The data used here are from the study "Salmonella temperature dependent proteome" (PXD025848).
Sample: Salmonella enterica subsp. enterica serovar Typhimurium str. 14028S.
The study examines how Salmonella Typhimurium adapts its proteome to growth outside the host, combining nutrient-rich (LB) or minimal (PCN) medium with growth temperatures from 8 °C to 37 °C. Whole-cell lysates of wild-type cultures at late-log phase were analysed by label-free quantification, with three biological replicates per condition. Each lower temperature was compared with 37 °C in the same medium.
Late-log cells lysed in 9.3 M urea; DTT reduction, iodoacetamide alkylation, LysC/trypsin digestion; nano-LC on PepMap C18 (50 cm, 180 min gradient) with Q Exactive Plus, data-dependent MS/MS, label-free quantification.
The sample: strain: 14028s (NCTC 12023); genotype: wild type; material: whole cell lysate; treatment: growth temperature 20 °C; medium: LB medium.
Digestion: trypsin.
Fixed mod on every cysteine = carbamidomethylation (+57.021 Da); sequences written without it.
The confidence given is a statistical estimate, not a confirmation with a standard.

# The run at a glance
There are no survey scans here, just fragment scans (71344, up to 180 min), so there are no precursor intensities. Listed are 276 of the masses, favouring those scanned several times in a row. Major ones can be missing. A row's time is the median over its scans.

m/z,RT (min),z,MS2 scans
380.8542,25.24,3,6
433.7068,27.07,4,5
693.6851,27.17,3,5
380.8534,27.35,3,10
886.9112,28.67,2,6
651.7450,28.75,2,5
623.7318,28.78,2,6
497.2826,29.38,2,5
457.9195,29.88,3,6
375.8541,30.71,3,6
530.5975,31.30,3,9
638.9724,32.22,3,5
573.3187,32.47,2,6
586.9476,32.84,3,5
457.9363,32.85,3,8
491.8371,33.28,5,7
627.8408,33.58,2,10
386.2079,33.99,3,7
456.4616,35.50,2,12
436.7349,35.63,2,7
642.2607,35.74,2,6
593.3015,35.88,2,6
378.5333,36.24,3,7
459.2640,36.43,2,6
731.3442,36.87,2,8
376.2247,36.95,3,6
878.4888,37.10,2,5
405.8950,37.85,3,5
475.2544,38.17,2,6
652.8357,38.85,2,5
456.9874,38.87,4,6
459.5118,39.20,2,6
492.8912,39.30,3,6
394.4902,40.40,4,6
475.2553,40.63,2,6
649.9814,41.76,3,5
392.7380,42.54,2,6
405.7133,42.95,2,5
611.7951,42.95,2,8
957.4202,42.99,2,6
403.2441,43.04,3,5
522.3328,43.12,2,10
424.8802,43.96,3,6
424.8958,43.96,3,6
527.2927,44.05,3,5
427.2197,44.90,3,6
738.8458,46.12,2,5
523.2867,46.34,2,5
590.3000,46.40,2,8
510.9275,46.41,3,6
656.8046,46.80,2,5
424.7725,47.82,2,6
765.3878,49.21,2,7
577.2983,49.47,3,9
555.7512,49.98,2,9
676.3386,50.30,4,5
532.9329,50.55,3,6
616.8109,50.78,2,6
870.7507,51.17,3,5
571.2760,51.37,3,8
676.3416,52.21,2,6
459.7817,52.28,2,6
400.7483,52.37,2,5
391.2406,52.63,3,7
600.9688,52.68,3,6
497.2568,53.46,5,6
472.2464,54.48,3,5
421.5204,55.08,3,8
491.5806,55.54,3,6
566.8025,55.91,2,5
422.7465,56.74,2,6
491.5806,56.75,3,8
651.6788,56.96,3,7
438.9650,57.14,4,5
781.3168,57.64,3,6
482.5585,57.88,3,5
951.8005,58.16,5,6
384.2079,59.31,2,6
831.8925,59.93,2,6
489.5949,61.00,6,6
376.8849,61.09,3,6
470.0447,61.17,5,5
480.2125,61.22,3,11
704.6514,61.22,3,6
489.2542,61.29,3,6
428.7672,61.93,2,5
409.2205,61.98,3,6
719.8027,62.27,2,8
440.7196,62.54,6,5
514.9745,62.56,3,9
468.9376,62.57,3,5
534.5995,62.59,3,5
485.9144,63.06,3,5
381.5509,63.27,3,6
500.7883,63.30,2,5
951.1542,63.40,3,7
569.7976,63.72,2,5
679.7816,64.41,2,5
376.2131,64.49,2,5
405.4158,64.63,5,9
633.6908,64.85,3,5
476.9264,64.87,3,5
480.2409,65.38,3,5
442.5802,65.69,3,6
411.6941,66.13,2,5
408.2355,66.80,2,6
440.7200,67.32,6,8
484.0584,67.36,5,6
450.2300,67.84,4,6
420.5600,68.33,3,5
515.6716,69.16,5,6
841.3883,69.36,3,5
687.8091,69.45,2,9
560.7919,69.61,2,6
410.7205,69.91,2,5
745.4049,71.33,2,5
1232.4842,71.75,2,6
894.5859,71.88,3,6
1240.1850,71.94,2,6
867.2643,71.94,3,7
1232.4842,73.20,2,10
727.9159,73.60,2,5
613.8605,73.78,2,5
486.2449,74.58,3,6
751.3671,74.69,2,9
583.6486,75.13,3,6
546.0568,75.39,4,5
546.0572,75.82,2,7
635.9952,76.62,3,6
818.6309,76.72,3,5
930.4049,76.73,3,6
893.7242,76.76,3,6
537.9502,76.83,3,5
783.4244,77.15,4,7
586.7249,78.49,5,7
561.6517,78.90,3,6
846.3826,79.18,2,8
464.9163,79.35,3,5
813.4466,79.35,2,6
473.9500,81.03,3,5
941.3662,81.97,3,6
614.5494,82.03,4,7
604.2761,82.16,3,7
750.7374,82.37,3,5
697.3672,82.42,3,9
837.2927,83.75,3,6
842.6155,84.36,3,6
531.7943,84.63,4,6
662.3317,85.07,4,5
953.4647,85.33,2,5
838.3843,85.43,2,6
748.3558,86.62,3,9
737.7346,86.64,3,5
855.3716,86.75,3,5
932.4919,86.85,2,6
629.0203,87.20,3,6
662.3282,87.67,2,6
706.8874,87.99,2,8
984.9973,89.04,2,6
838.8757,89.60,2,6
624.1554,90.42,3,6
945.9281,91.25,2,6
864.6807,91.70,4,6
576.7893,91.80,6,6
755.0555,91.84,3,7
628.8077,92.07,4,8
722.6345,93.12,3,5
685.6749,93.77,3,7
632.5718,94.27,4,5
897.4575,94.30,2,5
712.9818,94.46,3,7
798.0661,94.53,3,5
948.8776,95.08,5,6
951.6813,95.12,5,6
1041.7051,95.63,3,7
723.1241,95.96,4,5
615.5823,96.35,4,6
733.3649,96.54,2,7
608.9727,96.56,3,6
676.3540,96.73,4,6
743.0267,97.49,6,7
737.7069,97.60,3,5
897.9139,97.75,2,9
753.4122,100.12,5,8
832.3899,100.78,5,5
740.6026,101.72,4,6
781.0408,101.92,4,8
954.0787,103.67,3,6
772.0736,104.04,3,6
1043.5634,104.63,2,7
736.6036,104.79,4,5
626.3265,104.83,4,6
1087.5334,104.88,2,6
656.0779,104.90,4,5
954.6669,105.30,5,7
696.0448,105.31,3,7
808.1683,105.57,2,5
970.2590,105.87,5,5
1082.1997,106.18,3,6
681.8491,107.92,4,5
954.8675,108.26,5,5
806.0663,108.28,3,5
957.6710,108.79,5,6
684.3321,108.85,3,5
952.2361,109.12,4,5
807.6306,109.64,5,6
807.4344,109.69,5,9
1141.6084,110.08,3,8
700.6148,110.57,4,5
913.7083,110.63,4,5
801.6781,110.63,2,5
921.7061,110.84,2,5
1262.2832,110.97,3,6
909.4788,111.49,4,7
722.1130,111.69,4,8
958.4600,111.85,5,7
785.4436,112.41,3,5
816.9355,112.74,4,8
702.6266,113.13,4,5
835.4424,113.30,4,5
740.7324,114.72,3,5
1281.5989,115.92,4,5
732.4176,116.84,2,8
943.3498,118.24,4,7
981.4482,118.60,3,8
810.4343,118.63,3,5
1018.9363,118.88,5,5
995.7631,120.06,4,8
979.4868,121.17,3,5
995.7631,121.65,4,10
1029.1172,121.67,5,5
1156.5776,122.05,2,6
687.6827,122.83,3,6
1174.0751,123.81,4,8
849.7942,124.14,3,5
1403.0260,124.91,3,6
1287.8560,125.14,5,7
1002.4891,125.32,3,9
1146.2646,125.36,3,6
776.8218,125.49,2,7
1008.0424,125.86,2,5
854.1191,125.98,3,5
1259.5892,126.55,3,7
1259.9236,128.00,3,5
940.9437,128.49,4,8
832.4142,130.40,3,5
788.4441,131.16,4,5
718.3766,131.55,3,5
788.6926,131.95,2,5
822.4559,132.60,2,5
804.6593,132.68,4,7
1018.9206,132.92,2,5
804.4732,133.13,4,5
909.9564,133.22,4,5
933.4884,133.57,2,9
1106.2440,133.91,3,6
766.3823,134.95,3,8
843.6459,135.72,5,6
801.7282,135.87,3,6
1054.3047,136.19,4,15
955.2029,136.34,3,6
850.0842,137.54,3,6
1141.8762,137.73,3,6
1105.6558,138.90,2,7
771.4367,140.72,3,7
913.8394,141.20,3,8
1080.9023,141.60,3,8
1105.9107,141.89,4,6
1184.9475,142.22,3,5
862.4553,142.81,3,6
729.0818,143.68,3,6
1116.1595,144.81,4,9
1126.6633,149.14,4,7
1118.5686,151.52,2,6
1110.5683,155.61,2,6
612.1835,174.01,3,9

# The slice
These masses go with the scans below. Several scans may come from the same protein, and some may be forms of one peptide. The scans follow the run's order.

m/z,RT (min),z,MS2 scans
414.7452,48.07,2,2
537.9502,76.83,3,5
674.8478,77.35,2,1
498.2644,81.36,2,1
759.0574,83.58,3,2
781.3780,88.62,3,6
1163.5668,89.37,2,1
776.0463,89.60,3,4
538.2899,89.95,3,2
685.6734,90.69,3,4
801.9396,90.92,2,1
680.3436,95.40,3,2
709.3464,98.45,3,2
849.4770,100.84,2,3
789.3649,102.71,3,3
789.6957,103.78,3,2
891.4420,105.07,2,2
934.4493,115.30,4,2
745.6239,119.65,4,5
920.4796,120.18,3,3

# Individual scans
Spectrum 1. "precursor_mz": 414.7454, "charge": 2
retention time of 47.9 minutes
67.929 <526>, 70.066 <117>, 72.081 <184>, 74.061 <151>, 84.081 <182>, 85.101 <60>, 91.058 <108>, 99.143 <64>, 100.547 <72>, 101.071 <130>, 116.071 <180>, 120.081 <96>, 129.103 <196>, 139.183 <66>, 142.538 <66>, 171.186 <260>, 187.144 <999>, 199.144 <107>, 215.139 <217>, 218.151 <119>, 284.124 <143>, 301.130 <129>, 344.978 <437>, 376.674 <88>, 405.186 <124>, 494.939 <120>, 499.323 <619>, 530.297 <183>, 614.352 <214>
Peak identities: 187.144 (a2); 499.323 (y5); 215.139 (b2); 614.352 (y6); 129.103 (y1-H2O); 84.081 (immonium K-NH3); 74.061 (a1); 284.124 (DPA internal); 218.151 (y2); 70.066 (immonium P)
What it could be:
1. TLDPAIAK 90%
Protein: NH(3)-dependent NAD(+) synthetase (nadE, Q8ZPU5)

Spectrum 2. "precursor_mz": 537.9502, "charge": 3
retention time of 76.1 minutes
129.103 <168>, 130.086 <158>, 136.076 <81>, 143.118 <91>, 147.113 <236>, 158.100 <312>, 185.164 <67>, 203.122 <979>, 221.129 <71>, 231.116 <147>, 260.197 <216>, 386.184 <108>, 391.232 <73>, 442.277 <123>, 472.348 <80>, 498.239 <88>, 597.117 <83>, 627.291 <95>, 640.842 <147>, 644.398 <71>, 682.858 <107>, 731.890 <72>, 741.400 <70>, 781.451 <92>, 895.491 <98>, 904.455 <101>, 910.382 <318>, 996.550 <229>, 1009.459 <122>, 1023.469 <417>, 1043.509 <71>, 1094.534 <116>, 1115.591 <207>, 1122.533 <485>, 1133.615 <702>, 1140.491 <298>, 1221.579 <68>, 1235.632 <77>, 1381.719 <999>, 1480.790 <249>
Peak identities: 1381.719 (y12); 203.122 (a2); 1133.615 (y10); 1140.491 (b10); 1480.790 (y13); 147.113 (y1); 996.550 (y9); 260.197 (y2); 1115.591 (y10-H2O); 129.103 (y1-H2O); 130.086 (y1-NH3); 640.842 (y11 2+); 231.116 (b2); 386.184 (TFH internal); 682.858 (y12-NH3 2+); 627.291 (b11 2+); 781.451 (y7); 472.348 (y4); 391.232 (y7 2+); 731.890 (y13-H2O 2+); 644.398 (y6)
What it could be:
1. MVTFHTNHGDIVIK 99%
Protein: Peptidyl-prolyl cis-trans isomerase (ppiB, A0A0F6AY21)

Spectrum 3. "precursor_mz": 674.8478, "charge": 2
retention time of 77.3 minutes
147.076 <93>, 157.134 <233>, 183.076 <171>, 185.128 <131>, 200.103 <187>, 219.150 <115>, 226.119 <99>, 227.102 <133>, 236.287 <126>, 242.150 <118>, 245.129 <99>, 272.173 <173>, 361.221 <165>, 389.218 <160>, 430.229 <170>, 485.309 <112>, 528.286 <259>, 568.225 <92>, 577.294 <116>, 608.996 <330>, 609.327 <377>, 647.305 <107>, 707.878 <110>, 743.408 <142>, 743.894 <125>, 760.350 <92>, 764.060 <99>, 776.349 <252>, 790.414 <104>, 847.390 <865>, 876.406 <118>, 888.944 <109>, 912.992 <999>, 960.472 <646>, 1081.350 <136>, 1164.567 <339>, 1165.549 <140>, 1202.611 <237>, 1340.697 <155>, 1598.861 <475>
Peak identities: 847.390 (y7); 960.472 (y8); 1164.567 (y10); 776.349 (y6); 1202.611 (b11); 157.134 (a2); 361.221 (a4); 389.218 (b4); 185.128 (b2); 242.150 (b3); 647.305 (y5); 147.076 (y1)
What it could be:
1. ALGFIAERESQQ 98%
Protein: Glutamate--tRNA ligase (gltX, P0A2K3)

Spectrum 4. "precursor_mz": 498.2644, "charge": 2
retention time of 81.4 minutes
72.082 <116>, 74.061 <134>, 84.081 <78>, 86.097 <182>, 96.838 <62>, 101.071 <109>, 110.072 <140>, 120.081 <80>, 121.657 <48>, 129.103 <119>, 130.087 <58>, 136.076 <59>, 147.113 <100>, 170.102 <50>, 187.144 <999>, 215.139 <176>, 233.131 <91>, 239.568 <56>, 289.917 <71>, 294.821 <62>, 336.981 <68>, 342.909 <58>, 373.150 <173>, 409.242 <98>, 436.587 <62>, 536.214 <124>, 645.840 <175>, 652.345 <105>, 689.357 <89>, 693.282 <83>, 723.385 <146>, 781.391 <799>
Peak identities: 187.144 (a2); 781.391 (y6); 86.097 (immonium L/I); 215.139 (b2); 373.150 (EGW internal); 74.061 (a1); 536.214 (EGWY internal); 129.103 (y1-H2O); 72.082 (immonium V); 652.345 (y5); 147.113 (y1); 409.242 (y3); 84.081 (immonium K-NH3); 136.076 (immonium Y); 130.087 (y1-NH3)
What it could be:
1. TIEGWYVK 95%
Protein: NH(3)-dependent NAD(+) synthetase (nadE, Q8ZPU5)

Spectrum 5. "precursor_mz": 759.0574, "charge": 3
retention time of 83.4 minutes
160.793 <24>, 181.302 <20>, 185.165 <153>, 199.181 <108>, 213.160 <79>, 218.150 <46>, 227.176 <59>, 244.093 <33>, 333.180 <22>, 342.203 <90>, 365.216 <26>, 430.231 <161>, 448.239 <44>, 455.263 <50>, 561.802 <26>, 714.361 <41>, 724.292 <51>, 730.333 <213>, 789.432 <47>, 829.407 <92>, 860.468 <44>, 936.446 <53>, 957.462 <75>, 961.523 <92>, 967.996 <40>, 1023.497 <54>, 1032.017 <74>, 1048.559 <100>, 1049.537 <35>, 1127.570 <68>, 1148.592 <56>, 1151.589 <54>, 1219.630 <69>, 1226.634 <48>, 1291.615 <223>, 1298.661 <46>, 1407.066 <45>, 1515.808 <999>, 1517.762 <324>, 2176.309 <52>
Peak identities: 730.333 (y7); 430.231 (y4); 185.165 (a2); 829.407 (y8); 342.203 (b3); 213.160 (b2); 957.462 (y9); 1032.017 (y19 2+); 1219.630 (b11); 1127.570 (y11); 1148.592 (b10); 1023.497 (y19-NH3 2+); 936.446 (b8); 1226.634 (y12); 1049.537 (b9); 333.180 (y3)
What it could be:
1. VIEVNEDHIVAVQVGNEPGEK 99%
Protein: Uncharacterized protein (STM14_3376, A0A0F6B5K1)
Looks chimeric with: LIDQSTAEIVETAK (2+), giving 218.150 (y2); 227.176 (b2); 448.239 (y4); 789.432 (y7); 860.468 (y8); 961.523 (y9); 1048.559 (y10)

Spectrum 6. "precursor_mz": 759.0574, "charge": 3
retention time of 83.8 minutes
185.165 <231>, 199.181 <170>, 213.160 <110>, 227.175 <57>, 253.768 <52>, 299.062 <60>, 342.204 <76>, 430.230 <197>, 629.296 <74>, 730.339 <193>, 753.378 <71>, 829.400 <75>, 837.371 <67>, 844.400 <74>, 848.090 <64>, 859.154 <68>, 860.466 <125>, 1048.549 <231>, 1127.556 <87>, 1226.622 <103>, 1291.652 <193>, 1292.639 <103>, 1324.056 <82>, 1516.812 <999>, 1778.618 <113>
Same precursor as scan 5 and at about the same time. Recurring here: scan 5's b2, b3, y4, y7, y8, y11 and y12.
Peak identities: 185.165 (a2); 430.230 (y4); 730.339 (y7); 213.160 (b2); 1226.622 (y12); 1127.556 (y11); 342.204 (b3); 829.400 (y8); 753.378 (p-NH3 3+)
What it could be:
1. VIEVNEDHIVAVQVGNEPGEK 90%
Protein: Uncharacterized protein (STM14_3376, A0A0F6B5K1)

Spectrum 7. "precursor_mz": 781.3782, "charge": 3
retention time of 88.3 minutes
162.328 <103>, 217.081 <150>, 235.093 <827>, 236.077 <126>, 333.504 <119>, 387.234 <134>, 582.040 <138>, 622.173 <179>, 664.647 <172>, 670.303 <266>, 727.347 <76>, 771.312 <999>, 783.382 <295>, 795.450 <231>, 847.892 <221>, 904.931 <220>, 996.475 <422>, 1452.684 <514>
Peak identities: 771.312 (b7); 235.093 (y2); 1452.684 (b13); 783.382 (b14 2+); 670.303 (b12 2+); 904.931 (b16 2+); 217.081 (y2-H2O)
What it could be:
1. SGM(+15.99)HQDVPKEDVIIENVTVSE 90%
Protein: Peptidyl-prolyl cis-trans isomerase (ppiB, A0A0F6AY21)

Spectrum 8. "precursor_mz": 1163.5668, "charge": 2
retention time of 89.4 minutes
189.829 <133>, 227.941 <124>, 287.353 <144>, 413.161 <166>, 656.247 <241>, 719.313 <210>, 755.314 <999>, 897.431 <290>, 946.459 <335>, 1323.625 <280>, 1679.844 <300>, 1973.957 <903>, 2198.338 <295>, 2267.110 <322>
Peak identities: 755.314 (b7); 946.459 (b17 2+); 656.247 (b6); 413.161 (b4)
What it could be:
1. SGMHQDVPKEDVIIENVTVSE 90%
Protein: Peptidyl-prolyl cis-trans isomerase (ppiB, A0A0F6AY21)

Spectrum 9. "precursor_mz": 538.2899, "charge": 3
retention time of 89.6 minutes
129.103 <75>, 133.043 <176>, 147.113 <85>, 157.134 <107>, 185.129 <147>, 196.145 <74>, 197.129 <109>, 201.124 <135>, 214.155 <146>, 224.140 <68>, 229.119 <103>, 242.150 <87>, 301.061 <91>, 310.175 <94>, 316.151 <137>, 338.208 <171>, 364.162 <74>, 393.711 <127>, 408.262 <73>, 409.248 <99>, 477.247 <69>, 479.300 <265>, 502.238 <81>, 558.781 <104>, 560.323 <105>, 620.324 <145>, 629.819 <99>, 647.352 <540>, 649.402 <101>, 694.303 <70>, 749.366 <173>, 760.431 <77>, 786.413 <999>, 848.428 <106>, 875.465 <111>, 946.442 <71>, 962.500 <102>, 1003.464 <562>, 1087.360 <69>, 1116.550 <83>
Peak identities: 786.413 (y6); 1003.464 (y8); 479.300 (b5-H2O); 133.043 (immonium C(cam)); 338.208 (b3-NH3); 185.129 (LA internal); 214.155 (a2); 393.711 (y6 2+); 157.134 (LA-CO internal); 560.323 (y4); 558.781 (y9 2+); 649.402 (b7-H2O); 629.819 (y11 2+); 409.248 (b4-NH3); 310.175 (y2); 242.150 (b2); 147.113 (y1); 1116.550 (y9); 502.238 (y8 2+); 129.103 (y1-H2O); 364.162 (PEH internal); 408.262 (b4-H2O); 946.442 (y7); 477.247 (PEHL internal); 224.140 (b2-H2O)
What it could be:
1. QLLAALGCPEHLYK 99%
Protein: NH(3)-dependent NAD(+) synthetase (nadE, Q8ZPU5)
Looks chimeric with: ISDIPEFVR (2+), giving 201.124 (b2); 316.151 (b3); 647.352 (y5); 760.431 (y6); 875.465 (y7); 962.500 (y8)

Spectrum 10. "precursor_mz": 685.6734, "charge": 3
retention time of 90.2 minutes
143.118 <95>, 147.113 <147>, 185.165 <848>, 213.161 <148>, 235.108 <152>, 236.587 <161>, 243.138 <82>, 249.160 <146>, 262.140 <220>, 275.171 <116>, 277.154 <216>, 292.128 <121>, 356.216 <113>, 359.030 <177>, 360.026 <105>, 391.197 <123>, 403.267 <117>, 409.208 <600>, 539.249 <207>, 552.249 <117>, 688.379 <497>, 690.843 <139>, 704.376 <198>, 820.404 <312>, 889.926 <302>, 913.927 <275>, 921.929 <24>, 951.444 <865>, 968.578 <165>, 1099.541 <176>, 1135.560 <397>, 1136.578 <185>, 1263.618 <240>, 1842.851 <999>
Peak identities: 1842.851 (y17); 185.165 (a2); 688.379 (y6); 1135.560 (y11); 889.926 (y17-CH4SO 2+); 1263.618 (y12); 213.161 (b2); 147.113 (y1); 403.267 (y3); 275.171 (y2); 921.929 (y17 2+)
What it could be:
1. VIN(+0.98)GFM(+15.99)IQGGGFEPGMKQK 90%
Protein: Peptidyl-prolyl cis-trans isomerase (ppiB, A0A0F6AY21)

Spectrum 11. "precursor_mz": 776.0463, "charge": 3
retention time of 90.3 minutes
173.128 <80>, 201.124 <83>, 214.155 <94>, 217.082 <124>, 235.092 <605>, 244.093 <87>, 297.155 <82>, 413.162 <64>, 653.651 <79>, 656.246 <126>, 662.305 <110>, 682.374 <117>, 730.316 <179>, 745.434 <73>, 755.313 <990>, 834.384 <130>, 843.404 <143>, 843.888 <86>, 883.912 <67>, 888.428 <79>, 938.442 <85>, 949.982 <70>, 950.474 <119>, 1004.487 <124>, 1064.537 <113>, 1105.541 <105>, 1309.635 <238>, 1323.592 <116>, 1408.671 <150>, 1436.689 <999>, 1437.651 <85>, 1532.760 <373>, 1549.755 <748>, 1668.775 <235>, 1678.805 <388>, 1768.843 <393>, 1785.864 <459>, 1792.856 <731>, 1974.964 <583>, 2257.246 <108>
The same neutral mass as scan 8, at another charge. Recurring here: that scan's b4, b6 and b7.
Peak identities: 1436.689 (b13); 755.313 (b7); 1549.755 (b14); 1792.856 (b16); 235.092 (y2); 1974.964 (b18-H2O); 1678.805 (b15); 1532.760 (b14-NH3); 656.246 (b6); 217.082 (y2-H2O); 682.374 (PKEDVI internal); 1323.592 (b12); 662.305 (b12 2+); 244.093 (QD internal); 201.124 (VT internal); 173.128 (VT-CO internal); 888.428 (b16-NH3 2+); 413.162 (b4)
What it could be:
1. SGMHQDVPKEDVIIENVTVSE 90%
Protein: Peptidyl-prolyl cis-trans isomerase (ppiB, A0A0F6AY21)

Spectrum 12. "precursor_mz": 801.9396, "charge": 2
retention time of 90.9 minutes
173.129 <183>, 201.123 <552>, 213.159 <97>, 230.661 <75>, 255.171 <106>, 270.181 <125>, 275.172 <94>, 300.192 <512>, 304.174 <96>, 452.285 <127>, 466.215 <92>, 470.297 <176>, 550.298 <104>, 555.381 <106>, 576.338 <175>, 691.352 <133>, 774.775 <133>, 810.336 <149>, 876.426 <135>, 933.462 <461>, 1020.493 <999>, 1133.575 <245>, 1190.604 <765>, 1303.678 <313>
Peak identities: 1020.493 (y11); 1190.604 (y13); 201.123 (b2); 300.192 (b3); 933.462 (y10); 1303.678 (y14); 1133.575 (y12); 173.129 (a2); 470.297 (b5); 576.338 (y6); 876.426 (y9); 691.352 (y7); 452.285 (b5-H2O); 270.181 (VLG internal); 213.159 (LV internal); 275.172 (y3)
What it could be:
1. SLVLGISGGQDSTLAGK 99%
Protein: NH(3)-dependent NAD(+) synthetase (nadE, Q8ZPU5)

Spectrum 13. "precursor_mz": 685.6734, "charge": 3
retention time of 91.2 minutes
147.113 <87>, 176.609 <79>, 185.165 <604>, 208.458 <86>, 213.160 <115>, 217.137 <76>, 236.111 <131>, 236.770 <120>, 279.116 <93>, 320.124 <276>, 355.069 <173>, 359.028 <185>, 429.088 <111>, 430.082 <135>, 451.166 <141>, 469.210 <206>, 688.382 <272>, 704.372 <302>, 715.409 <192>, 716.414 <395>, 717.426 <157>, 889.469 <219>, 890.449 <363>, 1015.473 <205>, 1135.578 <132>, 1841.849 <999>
Peak identities: 185.165 (a2); 320.124 (N(+0.98)GF internal); 688.382 (y6); 1135.578 (y11); 213.160 (b2); 147.113 (y1)
What it could be:
1. VIN(+0.98)GFM(+15.99)IQGGGFEPGMKQK 35%
2. none of these 65%
Protein: Peptidyl-prolyl cis-trans isomerase (ppiB, A0A0F6AY21), if the peptide is right

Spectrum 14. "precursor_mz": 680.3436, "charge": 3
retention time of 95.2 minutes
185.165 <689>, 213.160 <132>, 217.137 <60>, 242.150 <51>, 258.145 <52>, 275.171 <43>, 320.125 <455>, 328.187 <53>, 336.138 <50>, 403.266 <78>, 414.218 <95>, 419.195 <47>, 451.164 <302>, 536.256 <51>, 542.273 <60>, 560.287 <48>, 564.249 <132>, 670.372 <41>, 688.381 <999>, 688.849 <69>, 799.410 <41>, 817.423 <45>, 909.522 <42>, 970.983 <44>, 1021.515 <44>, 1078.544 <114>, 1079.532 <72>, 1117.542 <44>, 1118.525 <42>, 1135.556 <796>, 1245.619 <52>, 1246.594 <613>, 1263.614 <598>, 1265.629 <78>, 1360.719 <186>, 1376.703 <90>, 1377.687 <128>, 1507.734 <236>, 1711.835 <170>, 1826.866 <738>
Compared with scan 10, this peptide measures about 15.99 Da lighter. Shared peaks include that scan's b2, y2, y3, y6, y11 and y12. Shifted by that mass: that scan's y17 to 1826.866.
Peak identities: 688.381 (y6); 1135.556 (y11); 1826.866 (y17); 185.165 (a2); 1246.594 (y12-NH3); 1263.614 (y12); 320.125 (N(+0.98)GF internal); 451.164 (N(+0.98)GFM internal); 1507.734 (y14); 1711.835 (y16); 213.160 (b2); 1078.544 (y10); 414.218 (PGMK internal); 1376.703 (y13); 403.266 (y3); 688.849 (y13 2+); 542.273 (PGMKQ internal); 328.187 (b3); 258.145 (y2-NH3); 242.150 (IQ internal); 336.138 (GFM internal); 817.423 (y7); 1117.542 (y11-H2O); 1021.515 (y9); 275.171 (y2); 1118.525 (y11-NH3); 799.410 (y7-H2O)
What it could be:
1. VIN(+0.98)GFMIQGGGFEPGMKQK 90%
Protein: Peptidyl-prolyl cis-trans isomerase (ppiB, A0A0F6AY21)

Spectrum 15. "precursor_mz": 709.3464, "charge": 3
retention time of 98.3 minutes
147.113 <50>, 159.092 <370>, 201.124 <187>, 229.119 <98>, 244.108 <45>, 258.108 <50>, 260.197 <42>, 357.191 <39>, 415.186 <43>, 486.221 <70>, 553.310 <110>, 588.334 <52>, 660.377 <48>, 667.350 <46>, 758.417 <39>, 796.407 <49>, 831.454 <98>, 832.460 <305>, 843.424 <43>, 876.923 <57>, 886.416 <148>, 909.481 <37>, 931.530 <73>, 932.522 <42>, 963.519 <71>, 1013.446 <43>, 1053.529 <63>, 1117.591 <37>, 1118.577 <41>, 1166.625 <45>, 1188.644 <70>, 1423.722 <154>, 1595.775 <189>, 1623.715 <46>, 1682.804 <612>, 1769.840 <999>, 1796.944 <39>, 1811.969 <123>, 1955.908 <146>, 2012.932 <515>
Peak identities: 1769.840 (y15); 1682.804 (y14); 2012.932 (y17); 159.092 (immonium W); 1595.775 (y13); 1423.722 (y11); 1955.908 (y16); 486.221 (DQEI internal); 1053.529 (y8); 147.113 (y1); 258.108 (QE internal); 1166.625 (y9); 244.108 (GW internal); 260.197 (y2); 357.191 (b3)
What it could be:
1. LGWSSGDQEIFTREEMIK 99%
Protein: Glutamate--tRNA ligase (gltX, P0A2K3)

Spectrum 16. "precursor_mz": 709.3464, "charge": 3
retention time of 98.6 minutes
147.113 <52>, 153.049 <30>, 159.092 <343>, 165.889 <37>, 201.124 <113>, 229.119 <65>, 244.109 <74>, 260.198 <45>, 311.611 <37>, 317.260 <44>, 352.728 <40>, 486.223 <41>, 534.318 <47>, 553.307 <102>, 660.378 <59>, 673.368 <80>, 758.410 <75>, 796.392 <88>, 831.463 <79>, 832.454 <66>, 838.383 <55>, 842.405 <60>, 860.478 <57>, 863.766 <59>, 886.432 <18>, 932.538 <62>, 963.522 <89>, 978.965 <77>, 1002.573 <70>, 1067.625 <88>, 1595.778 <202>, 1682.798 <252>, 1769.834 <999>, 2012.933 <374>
Same precursor as scan 15 and at about the same time. The peaks in common include scan 15's y1, y2, y13, y14, y15 and y17.
Peak identities: 1769.834 (y15); 2012.933 (y17); 159.092 (immonium W); 1682.798 (y14); 1595.778 (y13); 244.109 (GW internal); 147.113 (y1); 260.198 (y2); 486.223 (DQEI internal)
What it could be:
1. LGWSSGDQEIFTREEMIK 90%
Protein: Glutamate--tRNA ligase (gltX, P0A2K3)

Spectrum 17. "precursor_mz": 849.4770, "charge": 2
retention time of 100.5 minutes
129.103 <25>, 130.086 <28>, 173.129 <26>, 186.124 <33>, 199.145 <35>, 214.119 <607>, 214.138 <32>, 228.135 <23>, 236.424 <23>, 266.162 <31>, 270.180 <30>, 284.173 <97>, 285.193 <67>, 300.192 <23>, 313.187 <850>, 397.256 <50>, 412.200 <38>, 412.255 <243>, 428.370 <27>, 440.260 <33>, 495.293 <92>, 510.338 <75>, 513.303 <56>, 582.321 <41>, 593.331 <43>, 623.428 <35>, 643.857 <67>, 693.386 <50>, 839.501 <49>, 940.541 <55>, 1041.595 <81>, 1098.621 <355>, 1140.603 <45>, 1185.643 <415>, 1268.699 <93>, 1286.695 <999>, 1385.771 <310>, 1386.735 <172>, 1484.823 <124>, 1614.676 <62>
Peak identities: no ion series assigned
What it could be: unidentified

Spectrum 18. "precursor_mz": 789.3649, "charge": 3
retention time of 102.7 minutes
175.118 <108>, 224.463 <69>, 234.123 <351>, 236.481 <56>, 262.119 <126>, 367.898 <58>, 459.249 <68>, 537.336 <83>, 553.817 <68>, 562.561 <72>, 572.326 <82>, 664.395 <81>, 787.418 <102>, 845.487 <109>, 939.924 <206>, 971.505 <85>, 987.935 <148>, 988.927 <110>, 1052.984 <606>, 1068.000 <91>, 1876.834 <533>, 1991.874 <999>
Peak identities: 1991.874 (y15); 1052.984 (y16 2+); 1876.834 (y14); 234.123 (a2); 987.935 (y15-NH3 2+); 262.119 (b2); 175.118 (y1); 787.418 (y6); 572.326 (y4); 459.249 (y3)
What it could be:
1. NFLDYCREGFYNNTIFHR 90%
Protein: Peptidyl-prolyl cis-trans isomerase (ppiB, A0A0F6AY21)

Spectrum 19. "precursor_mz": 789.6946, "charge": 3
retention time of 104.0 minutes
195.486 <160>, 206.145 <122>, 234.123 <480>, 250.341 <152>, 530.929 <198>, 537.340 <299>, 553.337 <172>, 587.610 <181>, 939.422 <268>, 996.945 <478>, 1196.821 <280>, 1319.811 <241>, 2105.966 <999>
Peak identities: 2105.966 (y16); 234.123 (a2); 996.945 (y15 2+); 939.422 (y14 2+)
What it could be:
1. NFLDYCREGFYN(+0.98)NTIFHR 25%
2. NFLDYCREGFYNN(+0.98)TIFHR 25%
3. none of these 50%
The fragments leave the site open.
Protein: Peptidyl-prolyl cis-trans isomerase (ppiB, A0A0F6AY21), if the peptide is right

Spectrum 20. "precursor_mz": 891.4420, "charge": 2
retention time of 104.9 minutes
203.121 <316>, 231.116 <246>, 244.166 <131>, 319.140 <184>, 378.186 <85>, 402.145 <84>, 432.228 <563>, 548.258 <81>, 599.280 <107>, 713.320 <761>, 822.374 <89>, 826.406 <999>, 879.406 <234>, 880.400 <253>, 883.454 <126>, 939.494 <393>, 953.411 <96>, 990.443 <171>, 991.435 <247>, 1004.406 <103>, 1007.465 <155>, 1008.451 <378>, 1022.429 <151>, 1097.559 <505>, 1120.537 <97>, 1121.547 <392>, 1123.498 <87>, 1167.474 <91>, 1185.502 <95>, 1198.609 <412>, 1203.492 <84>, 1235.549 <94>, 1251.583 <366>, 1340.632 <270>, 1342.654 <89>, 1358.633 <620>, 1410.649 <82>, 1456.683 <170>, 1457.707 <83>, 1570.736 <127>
Peak identities: 432.228 (y4); 1251.583 (y12); 879.406 (y9); 990.443 (y10-NH3); 1007.465 (y10); 1120.537 (y11); 822.374 (y8)
What it could be:
1. VINGFMIQGGGFEPGMK 90%
Protein: Peptidyl-prolyl cis-trans isomerase (ppiB, A0A0F6AY21)

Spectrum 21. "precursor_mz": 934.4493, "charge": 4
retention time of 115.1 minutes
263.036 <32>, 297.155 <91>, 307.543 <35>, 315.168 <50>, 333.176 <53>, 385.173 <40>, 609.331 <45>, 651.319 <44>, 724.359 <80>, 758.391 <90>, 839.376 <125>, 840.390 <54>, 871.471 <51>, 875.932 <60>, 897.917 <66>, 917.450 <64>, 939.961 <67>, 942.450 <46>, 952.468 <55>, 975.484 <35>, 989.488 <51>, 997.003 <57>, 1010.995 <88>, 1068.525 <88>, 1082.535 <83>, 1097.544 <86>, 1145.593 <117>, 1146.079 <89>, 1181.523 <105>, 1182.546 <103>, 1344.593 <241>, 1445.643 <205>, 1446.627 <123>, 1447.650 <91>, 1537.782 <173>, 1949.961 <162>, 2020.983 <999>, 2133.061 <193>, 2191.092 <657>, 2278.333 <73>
Peak identities: 2020.983 (b19); 2191.092 (b21); 1344.593 (y11); 1445.643 (y12); 1537.782 (b14); 1949.961 (b18); 839.376 (y7); 1145.593 (b22 2+); 1181.523 (y10); 1010.995 (b19 2+); 724.359 (y6); 939.961 (b17 2+); 952.468 (y8); 333.176 (y3); 315.168 (y3-H2O); 609.331 (y5); 385.173 (PTAD internal); 975.484 (b18 2+)
What it could be:
1. KVPTADLEDDRPSLPDEAALGVTYDNIDDYLEGK 90%
Protein: NH(3)-dependent NAD(+) synthetase (nadE, Q8ZPU5)

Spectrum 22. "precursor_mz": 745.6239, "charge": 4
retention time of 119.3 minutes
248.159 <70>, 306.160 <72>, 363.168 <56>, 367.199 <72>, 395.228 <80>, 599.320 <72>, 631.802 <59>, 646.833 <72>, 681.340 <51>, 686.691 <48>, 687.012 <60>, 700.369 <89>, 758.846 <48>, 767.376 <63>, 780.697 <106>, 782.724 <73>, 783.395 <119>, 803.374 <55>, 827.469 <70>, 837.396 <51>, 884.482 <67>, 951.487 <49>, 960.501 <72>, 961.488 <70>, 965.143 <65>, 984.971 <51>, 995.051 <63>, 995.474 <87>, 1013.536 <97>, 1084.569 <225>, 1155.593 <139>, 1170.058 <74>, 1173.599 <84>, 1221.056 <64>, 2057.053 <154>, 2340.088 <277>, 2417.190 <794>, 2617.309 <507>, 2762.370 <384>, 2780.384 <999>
Peak identities: 2780.384 (y27); 2417.190 (y24); 2617.309 (y26); 2762.370 (y27-H2O); 1084.569 (y10); 2057.053 (y20); 1155.593 (y11); 783.395 (y15 2+); 1013.536 (y9); 700.369 (y6); 1173.599 (y23 2+); 395.228 (y3); 782.724 (y23 3+); 599.320 (y5); 960.501 (y19 2+); 646.833 (y12 2+); 248.159 (y2); 884.482 (y8); 363.168 (b3); 951.487 (y19-H2O 2+)
What it could be:
1. AQYSIAGMTHGVVVGTDHAAEAITGFFTK 99%
Protein: NH(3)-dependent NAD(+) synthetase (nadE, Q8ZPU5)

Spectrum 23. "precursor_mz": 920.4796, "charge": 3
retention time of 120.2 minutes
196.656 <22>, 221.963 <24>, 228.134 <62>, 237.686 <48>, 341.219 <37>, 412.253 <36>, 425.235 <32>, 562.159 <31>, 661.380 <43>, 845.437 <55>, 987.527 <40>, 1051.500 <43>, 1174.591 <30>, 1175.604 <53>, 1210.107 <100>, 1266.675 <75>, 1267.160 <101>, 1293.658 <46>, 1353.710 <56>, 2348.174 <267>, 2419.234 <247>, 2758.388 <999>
Peak identities: 2348.174 (y21); 2419.234 (y22); 1210.107 (y22 2+); 1266.675 (y23 2+); 228.134 (b3); 1353.710 (b14); 1293.658 (y11); 1051.500 (y9); 341.219 (b4); 412.253 (b5); 425.235 (y7 2+); 1174.591 (y21 2+)
What it could be:
1. GAVLASEQALREAGIELSDFVRGNEK 90%
Protein: NH(3)-dependent NAD(+) synthetase (nadE, Q8ZPU5)

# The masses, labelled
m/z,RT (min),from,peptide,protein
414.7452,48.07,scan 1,TLDPAIAK,nadE
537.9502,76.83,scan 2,MVTFHTNHGDIVIK,ppiB
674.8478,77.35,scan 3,ALGFIAERESQQ,gltX
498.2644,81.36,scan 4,TIEGWYVK,nadE
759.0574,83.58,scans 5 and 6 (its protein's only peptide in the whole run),VIEVNEDHIVAVQVGNEPGEK,Uncharacterized protein (A0A0F6B5K1) (rests on one peptide)
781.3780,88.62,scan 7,SGM(+15.99)HQDVPKEDVIIENVTVSE,ppiB
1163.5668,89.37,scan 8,SGMHQDVPKEDVIIENVTVSE,ppiB
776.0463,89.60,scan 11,SGMHQDVPKEDVIIENVTVSE,ppiB
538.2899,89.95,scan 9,QLLAALGCPEHLYK,nadE
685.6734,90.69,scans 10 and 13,VIN(+0.98)GFM(+15.99)IQGGGFEPGMKQK,ppiB
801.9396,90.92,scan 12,SLVLGISGGQDSTLAGK,nadE
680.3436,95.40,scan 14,VIN(+0.98)GFMIQGGGFEPGMKQK,ppiB
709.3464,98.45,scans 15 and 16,LGWSSGDQEIFTREEMIK,gltX
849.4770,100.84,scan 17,unknown,-
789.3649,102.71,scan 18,NFLDYCREGFYNNTIFHR,ppiB
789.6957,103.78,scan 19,NFLDYCREGFYN(+0.98)NTIFHR (only a guess),"ppiB, if the peptide is right"
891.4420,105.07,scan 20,VINGFMIQGGGFEPGMK,ppiB
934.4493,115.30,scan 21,KVPTADLEDDRPSLPDEAALGVTYDNIDDYLEGK,nadE
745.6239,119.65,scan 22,AQYSIAGMTHGVVVGTDHAAEAITGFFTK,nadE
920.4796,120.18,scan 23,GAVLASEQALREAGIELSDFVRGNEK,nadE

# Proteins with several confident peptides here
- Scans 1, 4, 9, 12, 21, 22 and 23: 7 peptides of NH(3)-dependent NAD(+) synthetase (nadE, Q8ZPU5). These scans cover residues 42-58, 113-138, 145-173 and 194-257 of its 275 residues.
- Scans 2, 7, 8, 10, 11, 14, 18 and 20: 5 peptides of Peptidyl-prolyl cis-trans isomerase (ppiB, A0A0F6AY21). These scans cover residues 1-14, 26-62 and 144-164 of its 164 residues. Scans 13 and 19 may belong here too.
- Scans 3, 15 and 16: 2 peptides of Glutamate--tRNA ligase (gltX, P0A2K3). These scans cover residues 267-284 and 460-471 of its 471 residues.